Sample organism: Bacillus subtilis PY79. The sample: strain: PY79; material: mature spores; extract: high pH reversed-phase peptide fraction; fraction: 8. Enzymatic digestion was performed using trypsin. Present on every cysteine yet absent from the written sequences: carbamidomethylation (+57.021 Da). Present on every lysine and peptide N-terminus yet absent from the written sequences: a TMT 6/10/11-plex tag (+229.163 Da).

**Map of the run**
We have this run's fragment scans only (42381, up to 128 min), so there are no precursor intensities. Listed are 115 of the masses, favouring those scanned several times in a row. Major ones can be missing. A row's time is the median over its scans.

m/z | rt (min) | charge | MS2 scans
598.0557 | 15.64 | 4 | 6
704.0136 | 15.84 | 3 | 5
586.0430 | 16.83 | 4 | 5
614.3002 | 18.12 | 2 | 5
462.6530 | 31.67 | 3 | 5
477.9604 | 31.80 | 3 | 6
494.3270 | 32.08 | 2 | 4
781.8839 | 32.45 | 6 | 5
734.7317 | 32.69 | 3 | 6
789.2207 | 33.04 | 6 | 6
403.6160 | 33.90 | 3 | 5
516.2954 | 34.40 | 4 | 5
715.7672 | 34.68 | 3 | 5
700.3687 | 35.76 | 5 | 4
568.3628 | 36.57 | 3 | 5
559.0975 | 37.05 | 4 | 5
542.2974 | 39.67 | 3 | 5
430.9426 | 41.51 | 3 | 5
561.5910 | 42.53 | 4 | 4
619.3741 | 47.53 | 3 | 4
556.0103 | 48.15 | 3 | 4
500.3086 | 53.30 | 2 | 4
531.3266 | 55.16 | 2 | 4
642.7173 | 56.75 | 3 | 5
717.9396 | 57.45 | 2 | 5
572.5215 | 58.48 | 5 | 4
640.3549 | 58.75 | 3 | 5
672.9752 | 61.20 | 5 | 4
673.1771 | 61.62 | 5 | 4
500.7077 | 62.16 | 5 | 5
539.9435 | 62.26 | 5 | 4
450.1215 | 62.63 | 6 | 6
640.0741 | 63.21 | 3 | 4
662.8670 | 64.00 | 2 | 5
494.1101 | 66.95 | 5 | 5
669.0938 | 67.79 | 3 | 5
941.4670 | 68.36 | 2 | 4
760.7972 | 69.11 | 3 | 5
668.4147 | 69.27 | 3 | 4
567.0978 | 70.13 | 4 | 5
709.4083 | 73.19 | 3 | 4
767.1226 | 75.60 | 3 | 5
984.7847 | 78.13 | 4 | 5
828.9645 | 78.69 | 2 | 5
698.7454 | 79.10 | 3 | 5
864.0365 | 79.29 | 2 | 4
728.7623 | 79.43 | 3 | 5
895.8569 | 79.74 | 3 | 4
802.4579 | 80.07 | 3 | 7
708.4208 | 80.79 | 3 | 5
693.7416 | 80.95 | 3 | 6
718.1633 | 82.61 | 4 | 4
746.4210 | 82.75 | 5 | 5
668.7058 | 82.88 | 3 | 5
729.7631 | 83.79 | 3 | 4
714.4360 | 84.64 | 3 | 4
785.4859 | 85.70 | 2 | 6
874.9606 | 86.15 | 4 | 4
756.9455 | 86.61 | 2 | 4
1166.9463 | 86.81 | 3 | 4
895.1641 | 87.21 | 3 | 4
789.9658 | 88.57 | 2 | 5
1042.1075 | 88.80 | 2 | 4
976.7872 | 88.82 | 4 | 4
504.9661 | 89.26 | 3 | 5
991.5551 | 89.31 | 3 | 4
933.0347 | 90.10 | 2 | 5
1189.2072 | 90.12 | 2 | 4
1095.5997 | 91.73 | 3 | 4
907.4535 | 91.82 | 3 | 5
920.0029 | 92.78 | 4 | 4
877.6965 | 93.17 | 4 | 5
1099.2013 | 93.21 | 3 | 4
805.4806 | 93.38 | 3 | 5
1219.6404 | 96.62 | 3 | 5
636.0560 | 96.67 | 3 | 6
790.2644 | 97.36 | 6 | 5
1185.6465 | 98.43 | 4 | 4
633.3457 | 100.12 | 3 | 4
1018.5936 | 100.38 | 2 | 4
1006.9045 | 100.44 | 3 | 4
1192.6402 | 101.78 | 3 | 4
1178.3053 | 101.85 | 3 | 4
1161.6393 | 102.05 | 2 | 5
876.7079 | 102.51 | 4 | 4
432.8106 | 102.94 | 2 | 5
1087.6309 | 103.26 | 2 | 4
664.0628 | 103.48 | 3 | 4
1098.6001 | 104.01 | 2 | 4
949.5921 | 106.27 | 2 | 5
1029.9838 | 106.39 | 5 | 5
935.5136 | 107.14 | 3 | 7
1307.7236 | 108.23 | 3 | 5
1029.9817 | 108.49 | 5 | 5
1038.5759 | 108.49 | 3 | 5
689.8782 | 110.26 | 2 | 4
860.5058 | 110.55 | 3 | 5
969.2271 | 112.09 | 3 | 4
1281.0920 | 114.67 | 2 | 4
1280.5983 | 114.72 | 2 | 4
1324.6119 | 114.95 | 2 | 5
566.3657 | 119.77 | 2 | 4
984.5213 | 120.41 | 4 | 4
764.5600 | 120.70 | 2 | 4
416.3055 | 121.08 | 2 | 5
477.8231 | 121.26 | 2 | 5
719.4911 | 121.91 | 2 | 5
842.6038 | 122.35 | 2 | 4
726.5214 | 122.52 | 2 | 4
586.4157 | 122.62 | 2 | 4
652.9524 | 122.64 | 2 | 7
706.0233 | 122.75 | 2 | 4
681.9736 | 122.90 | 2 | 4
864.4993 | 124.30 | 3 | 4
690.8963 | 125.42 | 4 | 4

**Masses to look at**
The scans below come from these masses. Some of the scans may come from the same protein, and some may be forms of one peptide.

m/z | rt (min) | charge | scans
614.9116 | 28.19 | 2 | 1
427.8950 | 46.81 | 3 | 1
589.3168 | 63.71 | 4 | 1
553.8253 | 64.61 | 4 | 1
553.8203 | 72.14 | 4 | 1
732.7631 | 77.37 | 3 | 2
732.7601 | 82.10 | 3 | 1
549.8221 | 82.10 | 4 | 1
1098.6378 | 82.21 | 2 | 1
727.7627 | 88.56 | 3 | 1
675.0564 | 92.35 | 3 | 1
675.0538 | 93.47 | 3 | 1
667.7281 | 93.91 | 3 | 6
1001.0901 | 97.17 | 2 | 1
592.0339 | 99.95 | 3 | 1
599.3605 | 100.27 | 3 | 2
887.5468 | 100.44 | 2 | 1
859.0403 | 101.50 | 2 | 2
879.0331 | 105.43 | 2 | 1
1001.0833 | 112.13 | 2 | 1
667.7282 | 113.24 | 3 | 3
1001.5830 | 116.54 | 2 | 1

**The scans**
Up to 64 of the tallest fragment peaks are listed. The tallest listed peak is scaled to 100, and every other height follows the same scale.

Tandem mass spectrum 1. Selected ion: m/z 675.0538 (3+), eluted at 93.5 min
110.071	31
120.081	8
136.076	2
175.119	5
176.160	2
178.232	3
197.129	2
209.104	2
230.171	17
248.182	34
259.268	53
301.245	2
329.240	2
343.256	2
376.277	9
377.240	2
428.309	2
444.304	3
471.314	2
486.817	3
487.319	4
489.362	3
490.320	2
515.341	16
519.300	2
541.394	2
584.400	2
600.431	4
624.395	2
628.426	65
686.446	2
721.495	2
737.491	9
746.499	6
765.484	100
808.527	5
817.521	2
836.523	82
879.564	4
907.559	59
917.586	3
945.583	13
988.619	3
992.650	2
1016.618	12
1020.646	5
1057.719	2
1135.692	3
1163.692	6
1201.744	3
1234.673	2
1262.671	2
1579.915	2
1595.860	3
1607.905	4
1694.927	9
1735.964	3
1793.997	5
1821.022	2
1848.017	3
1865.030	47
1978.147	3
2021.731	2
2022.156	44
Match: none found

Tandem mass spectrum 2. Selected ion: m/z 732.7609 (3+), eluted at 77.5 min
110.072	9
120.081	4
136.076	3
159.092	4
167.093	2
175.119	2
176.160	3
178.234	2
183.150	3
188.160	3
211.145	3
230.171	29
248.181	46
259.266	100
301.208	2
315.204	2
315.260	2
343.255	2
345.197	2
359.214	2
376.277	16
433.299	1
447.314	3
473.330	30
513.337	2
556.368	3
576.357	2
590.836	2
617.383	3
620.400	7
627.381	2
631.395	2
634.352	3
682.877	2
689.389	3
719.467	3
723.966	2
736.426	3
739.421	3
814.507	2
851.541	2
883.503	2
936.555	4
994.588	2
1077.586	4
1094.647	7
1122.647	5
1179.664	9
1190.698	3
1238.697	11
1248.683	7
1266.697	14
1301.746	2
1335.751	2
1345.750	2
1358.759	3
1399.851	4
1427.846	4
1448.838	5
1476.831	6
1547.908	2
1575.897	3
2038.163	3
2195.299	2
Match: EKYGWGSPLVFPK as its M+1 isotope [90%]
Fragment ions: 473.330 [y2], 230.171 [intact tag], 376.277 [y1], 1266.697 [b7], 1238.697 [a7], 1179.664 [b6], 1248.683 [b7-H2O], 1094.647 [a5], 620.400 [y3], 1476.831 [b9], 1448.838 [a9], 1122.647 [b5], 159.092 [immonium W], 936.555 [b4], 120.081 [immonium F], 136.076 [immonium Y], 719.467 [y4], 1575.897 [b10], 2195.299 [precursor], 851.541 [a3], 1547.908 [a10], 1345.750 [b8-H2O], 359.214 [b1]

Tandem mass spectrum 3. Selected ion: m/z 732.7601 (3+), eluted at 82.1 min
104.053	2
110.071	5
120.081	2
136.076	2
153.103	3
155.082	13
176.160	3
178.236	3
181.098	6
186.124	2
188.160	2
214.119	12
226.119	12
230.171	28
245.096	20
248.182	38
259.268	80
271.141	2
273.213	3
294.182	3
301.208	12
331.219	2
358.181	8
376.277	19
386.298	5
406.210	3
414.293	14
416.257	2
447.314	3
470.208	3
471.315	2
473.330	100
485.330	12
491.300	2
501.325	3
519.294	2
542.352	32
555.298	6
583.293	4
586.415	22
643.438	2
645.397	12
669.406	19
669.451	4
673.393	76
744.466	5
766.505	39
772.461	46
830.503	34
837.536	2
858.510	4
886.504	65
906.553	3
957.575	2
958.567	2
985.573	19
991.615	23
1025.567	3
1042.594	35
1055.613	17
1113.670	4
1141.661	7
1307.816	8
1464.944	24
Match: AIAGMVNVGVPGAPM[Oxidation]LPK [99%]
Fragment ions: 473.330 [y2], 673.393 [b5], 886.504 [b7], 772.461 [b6], 766.505 [y5-CH4SO], 1042.594 [b9], 830.503 [y5], 542.352 [b4], 230.171 [intact tag], 991.615 [y8-CH4SO], 586.415 [y3], 245.096 [internal PM[Oxidation]], 985.573 [b8], 376.277 [y1], 1055.613 [y8], 414.293 [b2], 155.082 [internal PG], 226.119 [internal PGA], 301.208 [b1], 485.330 [b3], 645.397 [a5], 214.119 [internal VN], 358.181 [internal PM[Oxidation]L], 1141.661 [b10], 744.466 [a6], 386.298 [a2], 858.510 [a7], 583.293 [internal PGAPM[Oxidation]L], 1113.670 [a10], 669.451 [y4-CH4SO], 273.213 [a1], 1025.567 [b9-NH3], 470.208 [internal PGAPM[Oxidation]], 271.141 [internal NVG], 104.053 [immonium M], 186.124 [internal VN-CO], 958.567 [y7], 957.575 [a8]

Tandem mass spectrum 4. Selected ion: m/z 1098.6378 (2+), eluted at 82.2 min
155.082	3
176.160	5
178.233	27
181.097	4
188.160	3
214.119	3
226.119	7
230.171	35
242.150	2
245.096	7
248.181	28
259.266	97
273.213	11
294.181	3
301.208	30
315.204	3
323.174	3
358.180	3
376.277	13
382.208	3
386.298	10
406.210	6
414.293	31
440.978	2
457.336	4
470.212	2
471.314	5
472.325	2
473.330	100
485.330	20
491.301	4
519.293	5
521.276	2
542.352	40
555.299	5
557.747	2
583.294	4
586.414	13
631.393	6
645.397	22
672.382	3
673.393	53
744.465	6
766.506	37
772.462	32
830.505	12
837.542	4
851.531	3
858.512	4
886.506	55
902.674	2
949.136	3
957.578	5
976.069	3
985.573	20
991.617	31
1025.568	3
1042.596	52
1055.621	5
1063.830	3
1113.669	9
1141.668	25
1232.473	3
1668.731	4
The same neutral mass as scan 3, at another charge and at about the same time. Shared peaks include scan 3's b8, b9, b10, y1, y2, y3, y5 and y8.
Match: AIAGMVNVGVPGAPM[Oxidation]LPK [99%]
Fragment ions: 473.330 [y2], 886.506 [b7], 673.393 [b5], 1042.596 [b9], 542.352 [b4], 766.506 [y5-CH4SO], 230.171 [intact tag], 772.462 [b6], 991.617 [y8-CH4SO], 414.293 [b2], 301.208 [b1], 1141.668 [b10], 645.397 [a5], 985.573 [b8], 485.330 [b3], 376.277 [y1], 586.414 [y3], 830.505 [y5], 273.213 [a1], 386.298 [a2], 1113.669 [a10], 226.119 [internal PGA], 245.096 [internal PM[Oxidation]], 744.465 [a6], 957.578 [a8], 1055.621 [y8], 837.542 [y6-CH4SO], 858.512 [a7], 457.336 [a3], 583.294 [internal PGAPM[Oxidation]L], 358.180 [internal PM[Oxidation]L], 155.082 [internal PG], 214.119 [internal VN], 1025.568 [b9-NH3], 323.174 [internal PGAP], 470.212 [internal PGAPM[Oxidation]], 242.150 [internal IAG]

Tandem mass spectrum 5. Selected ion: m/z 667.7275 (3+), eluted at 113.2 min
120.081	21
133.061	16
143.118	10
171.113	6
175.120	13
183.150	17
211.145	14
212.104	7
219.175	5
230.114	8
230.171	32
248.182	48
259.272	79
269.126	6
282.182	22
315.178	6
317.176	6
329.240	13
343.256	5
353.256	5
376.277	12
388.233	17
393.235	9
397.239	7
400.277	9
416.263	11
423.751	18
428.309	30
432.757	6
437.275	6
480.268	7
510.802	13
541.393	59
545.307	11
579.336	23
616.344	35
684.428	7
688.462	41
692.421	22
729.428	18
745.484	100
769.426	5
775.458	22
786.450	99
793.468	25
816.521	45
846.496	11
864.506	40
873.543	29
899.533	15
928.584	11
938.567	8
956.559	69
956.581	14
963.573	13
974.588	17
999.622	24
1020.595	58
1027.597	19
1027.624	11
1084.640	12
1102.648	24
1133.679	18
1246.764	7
Match: VVIFGAGTAGIGIAEQLR [99%]
Fragment ions: 745.484 [b5], 786.450 [y7], 956.559 [y9], 541.393 [b3], 816.521 [b6], 688.462 [b4], 616.344 [y5], 230.171 [intact tag], 428.309 [b2], 873.543 [b7], 1102.648 [b10], 120.081 [immonium F], 1027.597 [y10], 729.428 [y6], 974.588 [b8], 899.533 [y8], 956.581 [b8-H2O], 329.240 [b1], 175.120 [y1], 1084.640 [b10-H2O], 1027.624 [b9-H2O], 545.307 [y4], 416.263 [y3], 143.118 [internal GI-CO], 230.114 [internal AGT], 212.104 [internal AGT-H2O], 171.113 [internal GI], 769.426 [y7-NH3]

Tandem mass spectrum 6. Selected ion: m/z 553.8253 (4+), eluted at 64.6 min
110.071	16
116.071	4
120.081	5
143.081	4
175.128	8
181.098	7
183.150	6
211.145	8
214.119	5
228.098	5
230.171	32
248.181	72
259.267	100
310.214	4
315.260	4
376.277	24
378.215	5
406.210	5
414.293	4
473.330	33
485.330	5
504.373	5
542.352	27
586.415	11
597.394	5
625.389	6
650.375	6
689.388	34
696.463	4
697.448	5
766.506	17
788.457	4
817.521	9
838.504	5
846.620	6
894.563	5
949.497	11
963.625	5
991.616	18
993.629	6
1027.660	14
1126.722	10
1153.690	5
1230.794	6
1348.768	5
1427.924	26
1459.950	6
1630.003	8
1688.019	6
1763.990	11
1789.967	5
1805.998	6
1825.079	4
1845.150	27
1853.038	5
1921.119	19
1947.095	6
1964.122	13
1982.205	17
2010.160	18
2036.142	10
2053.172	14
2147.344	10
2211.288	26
Compared with scan 4, this peptide measures about 16.01 Da heavier. Recurring here: scan 4's b2, b3, b4, y1, y2 and y3. Shifted by that mass: that scan's b5 to 689.388, b6 to 788.457.
Match: AIAGM[Oxidation]VNVGVPGAPM[Oxidation]LPK [90%]
Fragment ions: 689.388 [b5], 473.330 [y2], 230.171 [intact tag], 542.352 [b4], 376.277 [y1], 991.616 [y8-CH4SO], 766.506 [y5-CH4SO], 586.415 [y3], 625.389 [b5-CH4SO], 485.330 [b3], 838.504 [b7-CH4SO], 894.563 [y7-CH4SO], 414.293 [b2], 788.457 [b6]

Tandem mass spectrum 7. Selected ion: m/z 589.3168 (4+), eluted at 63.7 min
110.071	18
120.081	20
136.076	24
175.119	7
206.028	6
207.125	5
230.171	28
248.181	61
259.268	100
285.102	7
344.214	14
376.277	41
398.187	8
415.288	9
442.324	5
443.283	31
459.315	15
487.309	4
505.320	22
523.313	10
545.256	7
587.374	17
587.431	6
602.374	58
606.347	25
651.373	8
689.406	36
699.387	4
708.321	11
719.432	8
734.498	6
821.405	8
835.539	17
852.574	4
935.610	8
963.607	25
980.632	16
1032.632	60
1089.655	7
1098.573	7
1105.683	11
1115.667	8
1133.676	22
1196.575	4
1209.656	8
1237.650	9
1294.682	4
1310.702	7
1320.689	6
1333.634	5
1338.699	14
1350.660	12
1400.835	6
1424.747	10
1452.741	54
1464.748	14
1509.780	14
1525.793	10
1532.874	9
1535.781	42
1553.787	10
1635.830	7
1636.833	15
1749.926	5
Match: NVYLTALHDRNETLFYR [99%]
Fragment ions: 443.283 [b2], 230.171 [intact tag], 606.347 [b3], 136.076 [immonium Y], 120.081 [immonium F], 110.071 [immonium H], 344.214 [b1], 1350.660 [y10], 415.288 [a2], 719.432 [b4], 175.119 [y1], 1098.573 [y8], 1635.830 [y13], 1333.634 [y10-NH3], 699.387 [y5], 1196.575 [y9-NH3]

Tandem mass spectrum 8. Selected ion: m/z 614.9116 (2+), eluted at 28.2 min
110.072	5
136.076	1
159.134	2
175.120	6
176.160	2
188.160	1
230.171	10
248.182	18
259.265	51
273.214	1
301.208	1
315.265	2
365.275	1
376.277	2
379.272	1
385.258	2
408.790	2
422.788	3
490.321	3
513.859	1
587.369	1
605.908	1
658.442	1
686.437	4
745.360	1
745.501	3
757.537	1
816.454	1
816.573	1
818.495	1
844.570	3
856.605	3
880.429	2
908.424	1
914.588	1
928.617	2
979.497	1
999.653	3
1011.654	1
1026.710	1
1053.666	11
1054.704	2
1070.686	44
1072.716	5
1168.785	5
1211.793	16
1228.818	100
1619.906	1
Match: ASKVPLR [90%]
Fragment ions: 1228.818 [precursor], 230.171 [intact tag], 175.120 [y1], 844.570 [b4], 745.501 [b3], 422.788 [b4^2], 1054.704 [b6], 928.617 [y6], 385.258 [y3], 1026.710 [a6], 816.573 [a4], 605.908 [precursor-H2O^2], 301.208 [b1], 273.214 [a1]

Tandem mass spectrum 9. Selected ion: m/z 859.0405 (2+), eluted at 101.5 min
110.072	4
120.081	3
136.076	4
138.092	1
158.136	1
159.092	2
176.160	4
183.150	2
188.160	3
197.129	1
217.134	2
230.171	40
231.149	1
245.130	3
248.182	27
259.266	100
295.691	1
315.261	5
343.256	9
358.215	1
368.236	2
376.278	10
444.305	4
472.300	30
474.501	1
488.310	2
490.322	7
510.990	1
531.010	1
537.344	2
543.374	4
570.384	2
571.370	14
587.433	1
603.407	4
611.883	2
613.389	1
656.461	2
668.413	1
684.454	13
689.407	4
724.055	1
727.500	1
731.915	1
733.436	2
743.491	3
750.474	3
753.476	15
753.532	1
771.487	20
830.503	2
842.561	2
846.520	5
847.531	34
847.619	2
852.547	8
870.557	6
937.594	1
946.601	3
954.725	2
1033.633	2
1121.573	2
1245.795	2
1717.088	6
Match: LEVLSVPFLNK [99%]
Fragment ions: 230.171 [intact tag], 847.531 [y5], 472.300 [b2], 771.487 [b5], 753.476 [b5-H2O], 571.370 [b3], 684.454 [b4], 376.278 [y1], 343.256 [b1], 852.547 [b6-H2O], 490.322 [y2], 1717.088 [precursor], 870.557 [b6], 315.261 [a1], 543.374 [a3], 444.305 [a2], 603.407 [y3], 245.130 [internal PF], 946.601 [y6], 750.474 [y4], 120.081 [immonium F], 743.491 [a5], 830.503 [y5-NH3], 842.561 [a6], 1033.633 [y7], 656.461 [a4], 217.134 [internal PF-CO], 1245.795 [y9], 197.129 [internal VP], 358.215 [internal PFL]

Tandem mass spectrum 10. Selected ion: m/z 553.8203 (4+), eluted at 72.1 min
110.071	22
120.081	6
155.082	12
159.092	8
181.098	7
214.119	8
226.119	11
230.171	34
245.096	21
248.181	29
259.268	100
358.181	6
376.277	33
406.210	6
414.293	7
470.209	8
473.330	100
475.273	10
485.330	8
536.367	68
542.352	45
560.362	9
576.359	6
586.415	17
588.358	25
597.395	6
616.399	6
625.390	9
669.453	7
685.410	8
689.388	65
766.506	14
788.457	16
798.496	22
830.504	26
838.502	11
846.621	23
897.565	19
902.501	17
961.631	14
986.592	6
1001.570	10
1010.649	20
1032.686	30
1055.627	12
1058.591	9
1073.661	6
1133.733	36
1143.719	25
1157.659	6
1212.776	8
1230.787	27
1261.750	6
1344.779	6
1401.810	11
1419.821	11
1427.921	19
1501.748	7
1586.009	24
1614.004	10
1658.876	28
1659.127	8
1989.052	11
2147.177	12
The same precursor as scan 6, but 8 min later. The peaks in common include scan 6's b2, b3, b4, b5, b6, y1, y2 and y3.
Match: AIAGM[Oxidation]VNVGVPGAPM[Oxidation]LPK [99%]
Fragment ions: 473.330 [y2], 689.388 [b5], 542.352 [b4], 230.171 [intact tag], 376.277 [y1], 830.504 [y5], 586.415 [y3], 902.501 [b7], 788.457 [b6], 766.506 [y5-CH4SO], 226.119 [internal PGA], 838.502 [b7-CH4SO], 1001.570 [b8], 625.390 [b5-CH4SO], 1058.591 [b9], 485.330 [b3], 470.209 [internal PGAPM[Oxidation]], 669.453 [y4-CH4SO], 414.293 [b2], 358.181 [internal PM[Oxidation]L], 1157.659 [b10]
Apparently also in the isolation window: STGLPLVLHGGTGIPTADIKK/5 at m/z 553.34, with 475.273 [b3], 588.358 [b4], 685.410 [b5], 798.496 [b6], 846.621 [y3], 897.565 [b7], 1010.649 [b8], 1032.686 [y5], 1133.733 [y6], 1230.787 [y7], 1261.750 [b11], 1419.821 [b13]

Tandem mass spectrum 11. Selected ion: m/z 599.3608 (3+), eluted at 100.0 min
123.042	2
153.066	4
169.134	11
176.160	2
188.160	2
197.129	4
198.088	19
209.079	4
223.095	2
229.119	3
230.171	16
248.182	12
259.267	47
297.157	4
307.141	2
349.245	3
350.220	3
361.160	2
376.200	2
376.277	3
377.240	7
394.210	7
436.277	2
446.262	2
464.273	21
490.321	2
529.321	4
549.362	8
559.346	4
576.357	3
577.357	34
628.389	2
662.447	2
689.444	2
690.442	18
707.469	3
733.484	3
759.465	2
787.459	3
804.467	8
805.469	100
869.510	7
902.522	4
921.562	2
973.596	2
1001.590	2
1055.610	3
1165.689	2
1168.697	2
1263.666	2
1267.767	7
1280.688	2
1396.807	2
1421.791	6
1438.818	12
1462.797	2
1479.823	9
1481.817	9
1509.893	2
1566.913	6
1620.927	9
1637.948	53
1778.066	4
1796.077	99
Match: not identified

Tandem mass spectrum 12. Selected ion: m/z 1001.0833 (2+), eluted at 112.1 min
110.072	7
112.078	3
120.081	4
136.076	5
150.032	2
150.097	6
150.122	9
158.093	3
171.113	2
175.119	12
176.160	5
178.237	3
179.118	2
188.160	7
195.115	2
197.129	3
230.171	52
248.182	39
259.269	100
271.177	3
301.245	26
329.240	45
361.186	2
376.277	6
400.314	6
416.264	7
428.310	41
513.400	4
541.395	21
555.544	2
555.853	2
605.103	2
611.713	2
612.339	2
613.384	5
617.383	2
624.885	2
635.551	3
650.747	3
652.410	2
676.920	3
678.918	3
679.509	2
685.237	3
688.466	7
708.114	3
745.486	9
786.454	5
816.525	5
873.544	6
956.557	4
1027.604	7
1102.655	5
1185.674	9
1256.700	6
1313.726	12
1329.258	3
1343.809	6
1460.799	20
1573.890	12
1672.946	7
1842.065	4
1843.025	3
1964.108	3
Same neutral mass as scan 5, in a different charge state. The peaks in common include that scan's b6, b7, b10, y1, y3, y7, y9 and y10.
Match: VVIFGAGTAGIGIAEQLR [99%]
Fragment ions: 230.171 [intact tag], 329.240 [b1], 428.310 [b2], 301.245 [a1], 541.395 [b3], 1460.799 [y15], 175.119 [y1], 1313.726 [y14], 1573.890 [y16], 745.486 [b5], 1185.674 [y12], 416.264 [y3], 1672.946 [y17], 688.466 [b4], 1027.604 [y10], 400.314 [a2], 1256.700 [y13], 873.544 [b7], 1102.655 [b10], 816.525 [b6], 786.454 [y7], 956.557 [y9], 513.400 [a3], 120.081 [immonium F], 158.093 [y1-NH3], 271.177 [y2-NH3], 171.113 [internal GI]

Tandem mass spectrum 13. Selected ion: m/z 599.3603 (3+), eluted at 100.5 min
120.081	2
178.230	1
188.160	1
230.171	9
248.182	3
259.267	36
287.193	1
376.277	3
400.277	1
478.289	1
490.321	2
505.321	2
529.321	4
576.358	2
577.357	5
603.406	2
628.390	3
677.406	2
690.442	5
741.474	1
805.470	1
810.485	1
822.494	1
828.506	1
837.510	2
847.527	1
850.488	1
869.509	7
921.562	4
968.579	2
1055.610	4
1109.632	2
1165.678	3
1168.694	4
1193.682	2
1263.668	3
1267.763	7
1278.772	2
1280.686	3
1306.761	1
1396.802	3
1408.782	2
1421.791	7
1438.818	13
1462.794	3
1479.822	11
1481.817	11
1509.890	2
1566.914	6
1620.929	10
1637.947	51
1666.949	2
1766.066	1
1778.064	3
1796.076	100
Match: unassigned

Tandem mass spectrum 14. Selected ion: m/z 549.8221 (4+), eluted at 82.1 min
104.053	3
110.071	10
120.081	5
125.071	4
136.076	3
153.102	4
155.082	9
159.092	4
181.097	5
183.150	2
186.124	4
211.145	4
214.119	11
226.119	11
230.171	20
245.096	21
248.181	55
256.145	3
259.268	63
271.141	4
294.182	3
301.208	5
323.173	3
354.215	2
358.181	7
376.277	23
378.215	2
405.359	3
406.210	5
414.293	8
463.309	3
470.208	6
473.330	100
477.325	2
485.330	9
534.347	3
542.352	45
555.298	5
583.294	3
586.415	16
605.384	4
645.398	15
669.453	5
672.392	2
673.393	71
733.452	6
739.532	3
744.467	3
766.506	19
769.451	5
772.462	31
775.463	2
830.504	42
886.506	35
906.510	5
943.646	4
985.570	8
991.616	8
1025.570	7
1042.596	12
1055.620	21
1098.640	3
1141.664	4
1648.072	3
The same neutral mass as scan 3, at another charge and at about the same time. The peaks in common include that scan's b8, b9, b10, y1, y2, y3, y5 and y8.
Match: AIAGMVNVGVPGAPM[Oxidation]LPK [99%]
Fragment ions: 473.330 [y2], 673.393 [b5], 542.352 [b4], 830.504 [y5], 886.506 [b7], 772.462 [b6], 376.277 [y1], 245.096 [internal PM[Oxidation]], 1055.620 [y8], 230.171 [intact tag], 766.506 [y5-CH4SO], 586.415 [y3], 645.398 [a5], 1042.596 [b9], 214.119 [internal VN], 226.119 [internal PGA], 155.082 [internal PG], 485.330 [b3], 414.293 [b2], 985.570 [b8], 991.616 [y8-CH4SO], 358.181 [internal PM[Oxidation]L], 1025.570 [b9-NH3], 470.208 [internal PGAPM[Oxidation]], 733.452 [y4], 301.208 [b1], 669.453 [y4-CH4SO], 186.124 [internal VN-CO], 271.141 [internal NVG], 1141.664 [b10], 211.145 [internal LP], 104.053 [immonium M], 583.294 [internal PGAPM[Oxidation]L], 744.467 [a6], 1098.640 [precursor^2], 323.173 [internal PGAP], 183.150 [internal LP-CO]

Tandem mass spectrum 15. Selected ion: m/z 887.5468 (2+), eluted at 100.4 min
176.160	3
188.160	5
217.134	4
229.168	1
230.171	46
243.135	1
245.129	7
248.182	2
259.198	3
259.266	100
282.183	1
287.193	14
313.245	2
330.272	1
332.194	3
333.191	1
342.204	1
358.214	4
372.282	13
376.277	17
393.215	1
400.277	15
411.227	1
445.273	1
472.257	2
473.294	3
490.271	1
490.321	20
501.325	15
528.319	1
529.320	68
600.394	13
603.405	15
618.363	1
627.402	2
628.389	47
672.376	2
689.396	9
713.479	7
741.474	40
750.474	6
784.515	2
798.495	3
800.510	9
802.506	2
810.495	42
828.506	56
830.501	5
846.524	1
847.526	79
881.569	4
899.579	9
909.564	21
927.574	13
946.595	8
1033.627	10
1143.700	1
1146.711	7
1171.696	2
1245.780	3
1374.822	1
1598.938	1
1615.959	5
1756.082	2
Against scan 9, this peptide measures about 57.01 Da heavier. Recurring here: scan 9's y1, y2, y3, y4, y5, y6, y7 and y9. Shifted by that mass: scan 9's b1 to 400.277 (b2 here), b2 to 529.320 (b3 here), b3 to 628.389 (b4 here), b4 to 741.474 (b5 here), b5 to 828.506 (b6 here).
Match: GLEVLSVPFLNK [99%]
Fragment ions: 847.526 [y5], 529.320 [b3], 828.506 [b6], 628.389 [b4], 230.171 [intact tag], 810.495 [b6-H2O], 741.474 [b5], 909.564 [b7-H2O], 490.321 [y2], 376.277 [y1], 400.277 [b2], 501.325 [a3], 603.405 [y3], 287.193 [b1], 600.394 [a4], 927.574 [b7], 372.282 [a2], 1033.627 [y7], 800.510 [a6], 899.579 [a7], 946.595 [y6], 1146.711 [y8], 245.129 [internal PF], 713.479 [a5], 750.474 [y4], 830.501 [y5-NH3], 217.134 [internal PF-CO], 358.214 [internal PFL], 259.198 [a1], 473.294 [y2-NH3], 1245.780 [y9], 472.257 [internal PFLN], 1171.696 [b9], 243.135 [internal LE], 342.204 [internal LEV], 1143.700 [a9], 1374.822 [y10]

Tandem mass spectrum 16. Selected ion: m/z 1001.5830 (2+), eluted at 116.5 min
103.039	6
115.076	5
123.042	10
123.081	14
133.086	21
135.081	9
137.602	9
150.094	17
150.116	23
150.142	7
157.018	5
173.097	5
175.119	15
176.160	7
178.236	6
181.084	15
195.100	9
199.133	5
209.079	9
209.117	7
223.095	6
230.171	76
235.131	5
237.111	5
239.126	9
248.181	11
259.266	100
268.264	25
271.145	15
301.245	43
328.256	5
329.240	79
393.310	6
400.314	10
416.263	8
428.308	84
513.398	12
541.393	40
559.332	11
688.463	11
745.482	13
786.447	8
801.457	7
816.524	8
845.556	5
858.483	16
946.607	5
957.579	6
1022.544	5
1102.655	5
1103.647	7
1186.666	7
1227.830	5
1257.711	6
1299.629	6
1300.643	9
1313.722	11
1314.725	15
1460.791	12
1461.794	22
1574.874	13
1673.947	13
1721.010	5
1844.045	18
Match: unknown

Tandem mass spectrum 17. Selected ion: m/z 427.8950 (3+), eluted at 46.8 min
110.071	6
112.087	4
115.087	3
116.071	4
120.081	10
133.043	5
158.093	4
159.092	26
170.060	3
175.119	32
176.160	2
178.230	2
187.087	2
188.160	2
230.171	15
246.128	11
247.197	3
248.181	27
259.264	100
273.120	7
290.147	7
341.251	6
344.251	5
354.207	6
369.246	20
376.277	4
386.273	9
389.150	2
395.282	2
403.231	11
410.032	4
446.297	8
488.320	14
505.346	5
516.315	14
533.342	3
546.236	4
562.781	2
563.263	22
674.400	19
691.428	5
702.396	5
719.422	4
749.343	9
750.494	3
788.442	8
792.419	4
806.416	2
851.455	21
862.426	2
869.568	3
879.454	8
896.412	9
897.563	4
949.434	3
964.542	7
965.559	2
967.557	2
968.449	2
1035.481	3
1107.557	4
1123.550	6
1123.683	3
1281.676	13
Match: RFWCIDR [99%]
Fragment ions: 175.119 [y1], 159.092 [immonium W], 563.263 [y4], 851.455 [a4], 230.171 [intact tag], 516.315 [b2-NH3], 1281.676 [precursor], 403.231 [y3], 120.081 [immonium F], 896.412 [y6], 386.273 [b1], 749.343 [y5], 879.454 [b4], 290.147 [y2], 273.120 [y2-NH3], 133.043 [immonium C(cam)], 702.396 [b3-NH3], 691.428 [a3], 505.346 [a2], 158.093 [y1-NH3], 719.422 [b3], 546.236 [y4-NH3], 112.087 [immonium R-NH3], 1107.557 [b6], 533.342 [b2], 389.150 [internal CID], 862.426 [b4-NH3]

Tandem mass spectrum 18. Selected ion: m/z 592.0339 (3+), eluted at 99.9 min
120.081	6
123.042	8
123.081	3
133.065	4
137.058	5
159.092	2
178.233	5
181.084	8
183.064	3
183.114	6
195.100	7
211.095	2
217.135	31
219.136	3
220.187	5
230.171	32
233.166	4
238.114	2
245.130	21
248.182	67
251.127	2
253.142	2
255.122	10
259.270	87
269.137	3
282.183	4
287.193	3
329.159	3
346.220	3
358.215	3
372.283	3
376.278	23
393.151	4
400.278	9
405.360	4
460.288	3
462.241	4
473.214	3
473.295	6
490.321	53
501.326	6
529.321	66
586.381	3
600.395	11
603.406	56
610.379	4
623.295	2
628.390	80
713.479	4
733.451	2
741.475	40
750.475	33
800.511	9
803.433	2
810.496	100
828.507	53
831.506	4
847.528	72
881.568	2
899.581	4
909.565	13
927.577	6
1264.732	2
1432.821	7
Same neutral mass as scan 15, at another charge and at about the same time. The peaks in common include that scan's b5, b6, b7, y1, y2, y3, y4 and y5.
Match: GLEVLSVPFLNK [99%]
Fragment ions: 810.496 [b6-H2O], 628.390 [b4], 847.528 [y5], 529.321 [b3], 603.406 [y3], 490.321 [y2], 828.507 [b6], 741.475 [b5], 750.475 [y4], 230.171 [intact tag], 217.135 [internal PF-CO], 376.278 [y1], 245.130 [internal PF], 909.565 [b7-H2O], 600.395 [a4], 400.278 [b2], 800.511 [a6], 927.577 [b7], 473.295 [y2-NH3], 120.081 [immonium F], 501.326 [a3], 713.479 [a5], 899.581 [a7], 610.379 [b4-H2O], 372.283 [a2], 287.193 [b1], 586.381 [y3-NH3], 358.215 [internal PFL], 733.451 [y4-NH3]

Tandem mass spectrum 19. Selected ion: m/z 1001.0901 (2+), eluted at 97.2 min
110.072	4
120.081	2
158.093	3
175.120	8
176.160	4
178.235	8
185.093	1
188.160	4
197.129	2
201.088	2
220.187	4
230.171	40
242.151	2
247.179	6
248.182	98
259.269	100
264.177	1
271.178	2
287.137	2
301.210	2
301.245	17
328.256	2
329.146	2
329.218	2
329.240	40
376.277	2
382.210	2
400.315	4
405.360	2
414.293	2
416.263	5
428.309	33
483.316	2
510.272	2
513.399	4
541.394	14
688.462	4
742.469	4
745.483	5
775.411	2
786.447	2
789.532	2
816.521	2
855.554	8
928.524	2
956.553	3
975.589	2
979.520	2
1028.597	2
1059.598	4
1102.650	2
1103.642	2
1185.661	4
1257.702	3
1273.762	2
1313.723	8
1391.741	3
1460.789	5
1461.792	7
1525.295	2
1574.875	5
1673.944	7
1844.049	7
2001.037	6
The same neutral mass as scan 5, in a different charge state, but 16 min earlier. Recurring here: scan 5's b4, b5, b6, b10, y1, y3, y7 and y9.
Match: VVIFGAGTAGIGIAEQLR [99%]
Fragment ions: 329.240 [b1], 230.171 [intact tag], 428.309 [b2], 301.245 [a1], 541.394 [b3], 1313.723 [y14], 175.120 [y1], 1461.792 [y15+i], 745.483 [b5], 1460.789 [y15], 416.263 [y3], 513.399 [a3], 1185.661 [y12], 688.462 [b4], 400.315 [a2], 158.093 [y1-NH3], 956.553 [y9], 816.521 [b6], 271.178 [y2-NH3], 120.081 [immonium F], 786.447 [y7], 1102.650 [b10], 287.137 [internal GAGT], 329.146 [internal AEQ], 242.151 [internal AGI]

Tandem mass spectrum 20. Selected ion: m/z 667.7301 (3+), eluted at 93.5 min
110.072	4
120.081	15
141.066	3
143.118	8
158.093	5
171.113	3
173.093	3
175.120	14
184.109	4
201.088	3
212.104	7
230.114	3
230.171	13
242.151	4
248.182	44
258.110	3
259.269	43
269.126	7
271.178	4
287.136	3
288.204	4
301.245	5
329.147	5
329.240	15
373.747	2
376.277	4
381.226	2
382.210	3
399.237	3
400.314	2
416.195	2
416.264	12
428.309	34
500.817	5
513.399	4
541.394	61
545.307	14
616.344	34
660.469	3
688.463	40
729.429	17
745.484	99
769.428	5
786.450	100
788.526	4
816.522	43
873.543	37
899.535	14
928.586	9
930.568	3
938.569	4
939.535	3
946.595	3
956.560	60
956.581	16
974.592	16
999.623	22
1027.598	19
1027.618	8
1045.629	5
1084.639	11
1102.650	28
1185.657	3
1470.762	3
Same neutral mass as scan 19, at another charge, but 4 min earlier. Recurring here: that scan's b5, b6, b10, y1, y3, y7, y9 and y12.
Match: VVIFGAGTAGIGIAEQLR [99%]
Fragment ions: 786.450 [y7], 745.484 [b5], 541.394 [b3], 956.560 [y9], 816.522 [b6], 688.463 [b4], 873.543 [b7], 428.309 [b2], 616.344 [y5], 1102.650 [b10], 1027.598 [y10], 729.429 [y6], 974.592 [b8], 956.581 [b8-H2O], 329.240 [b1], 120.081 [immonium F], 175.120 [y1], 899.535 [y8], 545.307 [y4], 230.171 [intact tag], 416.264 [y3], 1084.639 [b10-H2O], 1027.618 [b9-H2O], 143.118 [internal GI-CO], 212.104 [internal AGT-H2O], 301.245 [a1], 1045.629 [b9], 769.428 [y7-NH3], 329.147 [internal AEQ], 158.093 [y1-NH3], 271.178 [y2-NH3], 242.151 [internal QL], 513.399 [a3], 288.204 [y2], 788.526 [a6], 660.469 [a4], 171.113 [internal GI], 230.114 [internal AGT], 1185.657 [y12], 287.136 [internal GAGT], 399.237 [y3-NH3], 946.595 [a8], 939.535 [y9-NH3], 173.093 [internal TA], 201.088 [internal AE], 258.110 [internal EQ], 400.314 [a2]

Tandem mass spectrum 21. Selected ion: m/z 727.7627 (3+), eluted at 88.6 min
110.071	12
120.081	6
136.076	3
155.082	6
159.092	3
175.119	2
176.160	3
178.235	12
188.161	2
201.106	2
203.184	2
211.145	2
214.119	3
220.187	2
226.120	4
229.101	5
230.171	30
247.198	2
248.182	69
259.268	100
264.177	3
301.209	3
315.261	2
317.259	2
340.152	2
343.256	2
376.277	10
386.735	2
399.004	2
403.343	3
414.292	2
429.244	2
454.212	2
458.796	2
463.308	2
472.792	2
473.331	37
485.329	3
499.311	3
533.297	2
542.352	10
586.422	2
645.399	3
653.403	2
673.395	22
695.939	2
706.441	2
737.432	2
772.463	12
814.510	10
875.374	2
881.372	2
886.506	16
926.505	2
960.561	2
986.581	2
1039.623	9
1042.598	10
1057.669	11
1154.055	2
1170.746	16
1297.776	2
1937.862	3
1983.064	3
Match: AIAGMVNVGVPGAPMLPK as its M+1 isotope [99%]
Fragment ions: 473.331 [y2], 230.171 [intact tag], 673.395 [b5], 886.506 [b7], 772.463 [b6], 1042.598 [b9], 814.510 [y5], 376.277 [y1], 542.352 [b4], 1039.623 [y8], 226.120 [internal PGA], 485.329 [b3], 645.399 [a5], 301.209 [b1], 414.292 [b2], 454.212 [internal PGAPM]

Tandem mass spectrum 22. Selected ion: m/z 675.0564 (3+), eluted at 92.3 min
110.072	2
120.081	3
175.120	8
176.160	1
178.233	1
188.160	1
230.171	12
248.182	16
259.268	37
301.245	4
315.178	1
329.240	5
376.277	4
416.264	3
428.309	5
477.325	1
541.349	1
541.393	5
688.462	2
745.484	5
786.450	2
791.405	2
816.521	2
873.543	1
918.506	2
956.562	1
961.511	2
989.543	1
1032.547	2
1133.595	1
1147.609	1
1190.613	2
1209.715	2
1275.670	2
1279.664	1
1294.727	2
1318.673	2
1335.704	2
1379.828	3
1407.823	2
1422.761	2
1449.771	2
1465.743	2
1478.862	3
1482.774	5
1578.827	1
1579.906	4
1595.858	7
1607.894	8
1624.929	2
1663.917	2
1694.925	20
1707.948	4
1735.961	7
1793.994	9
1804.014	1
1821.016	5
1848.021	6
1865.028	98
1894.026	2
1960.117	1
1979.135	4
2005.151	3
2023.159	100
Match: no confident match

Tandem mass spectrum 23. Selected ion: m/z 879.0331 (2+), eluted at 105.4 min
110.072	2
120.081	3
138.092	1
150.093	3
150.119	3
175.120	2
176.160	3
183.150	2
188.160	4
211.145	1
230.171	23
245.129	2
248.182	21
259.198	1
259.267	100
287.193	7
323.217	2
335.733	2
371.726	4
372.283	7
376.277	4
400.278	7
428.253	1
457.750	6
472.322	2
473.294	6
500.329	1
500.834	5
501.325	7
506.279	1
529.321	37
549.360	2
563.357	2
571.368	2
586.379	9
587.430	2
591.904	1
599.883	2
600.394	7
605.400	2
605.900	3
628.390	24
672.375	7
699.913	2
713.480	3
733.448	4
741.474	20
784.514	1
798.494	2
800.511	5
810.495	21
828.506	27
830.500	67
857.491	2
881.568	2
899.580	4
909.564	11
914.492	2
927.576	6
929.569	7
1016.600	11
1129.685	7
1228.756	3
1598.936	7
Compared with scan 15, the neutral mass is about 17.03 Da lighter. Shared peaks include scan 15's b1, b2, b3, b4, b5, b6, b7 and y1. Moved by the same mass: scan 15's y2 to 473.294, y3 to 586.379, y4 to 733.448, y5 to 830.500, y6 to 929.569.
Match: GLEVLSVPFLN[Ammonia-loss]K [75%]
Fragment ions: 830.500 [y5], 529.321 [b3], 828.506 [b6], 628.390 [b4], 230.171 [intact tag], 810.495 [b6-H2O], 741.474 [b5], 1016.600 [y7], 909.564 [b7-H2O], 586.379 [y3], 501.325 [a3], 929.569 [y6], 372.283 [a2], 1129.685 [y8], 400.278 [b2], 287.193 [b1], 600.394 [a4], 473.294 [y2], 927.576 [b7], 800.511 [a6], 733.448 [y4], 899.580 [a7], 376.277 [y1], 713.480 [a5], 1228.756 [y9], 120.081 [immonium F], 245.129 [internal PF], 259.198 [a1]

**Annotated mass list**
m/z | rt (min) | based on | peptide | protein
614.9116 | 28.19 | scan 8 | ASKVPLR | malS
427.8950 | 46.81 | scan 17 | RFWCIDR | malS
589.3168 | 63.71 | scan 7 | NVYLTALHDRNETLFYR | malS
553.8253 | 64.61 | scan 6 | AIAGM[Oxidation]VNVGVPGAPM[Oxidation]LPK | malS
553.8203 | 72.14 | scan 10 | AIAGM[Oxidation]VNVGVPGAPM[Oxidation]LPK | malS
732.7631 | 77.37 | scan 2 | EKYGWGSPLVFPK as its M+1 isotope | yugJ
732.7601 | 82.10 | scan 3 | AIAGMVNVGVPGAPM[Oxidation]LPK | malS
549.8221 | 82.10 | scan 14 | AIAGMVNVGVPGAPM[Oxidation]LPK | malS
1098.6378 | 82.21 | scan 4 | AIAGMVNVGVPGAPM[Oxidation]LPK | malS
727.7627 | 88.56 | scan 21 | AIAGMVNVGVPGAPMLPK as its M+1 isotope | malS
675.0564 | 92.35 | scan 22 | unassigned | -
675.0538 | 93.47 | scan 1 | unassigned | -
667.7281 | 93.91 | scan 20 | VVIFGAGTAGIGIAEQLR | malS
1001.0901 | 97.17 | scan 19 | VVIFGAGTAGIGIAEQLR | malS
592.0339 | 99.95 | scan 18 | GLEVLSVPFLNK | malS
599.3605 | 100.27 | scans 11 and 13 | unassigned | -
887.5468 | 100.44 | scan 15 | GLEVLSVPFLNK | malS
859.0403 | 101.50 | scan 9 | LEVLSVPFLNK | malS
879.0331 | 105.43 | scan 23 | GLEVLSVPFLN[Ammonia-loss]K (uncertain) | malS, if the peptide is right
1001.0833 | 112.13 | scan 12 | VVIFGAGTAGIGIAEQLR | malS
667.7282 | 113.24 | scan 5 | VVIFGAGTAGIGIAEQLR | malS
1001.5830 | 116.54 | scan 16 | unassigned | -

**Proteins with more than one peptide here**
- Scans 3, 4, 5, 6, 7, 8, 9, 10, 12, 14, 15, 17, 18, 19, 20 and 21: 7 peptides of NAD-dependent malic enzyme 3 (malS, O34389). These scans cover residues 18-29, 75-91, 291-297, 301-318, 334-340 and 498-515 of its 566 residues. Scan 23 may belong here too.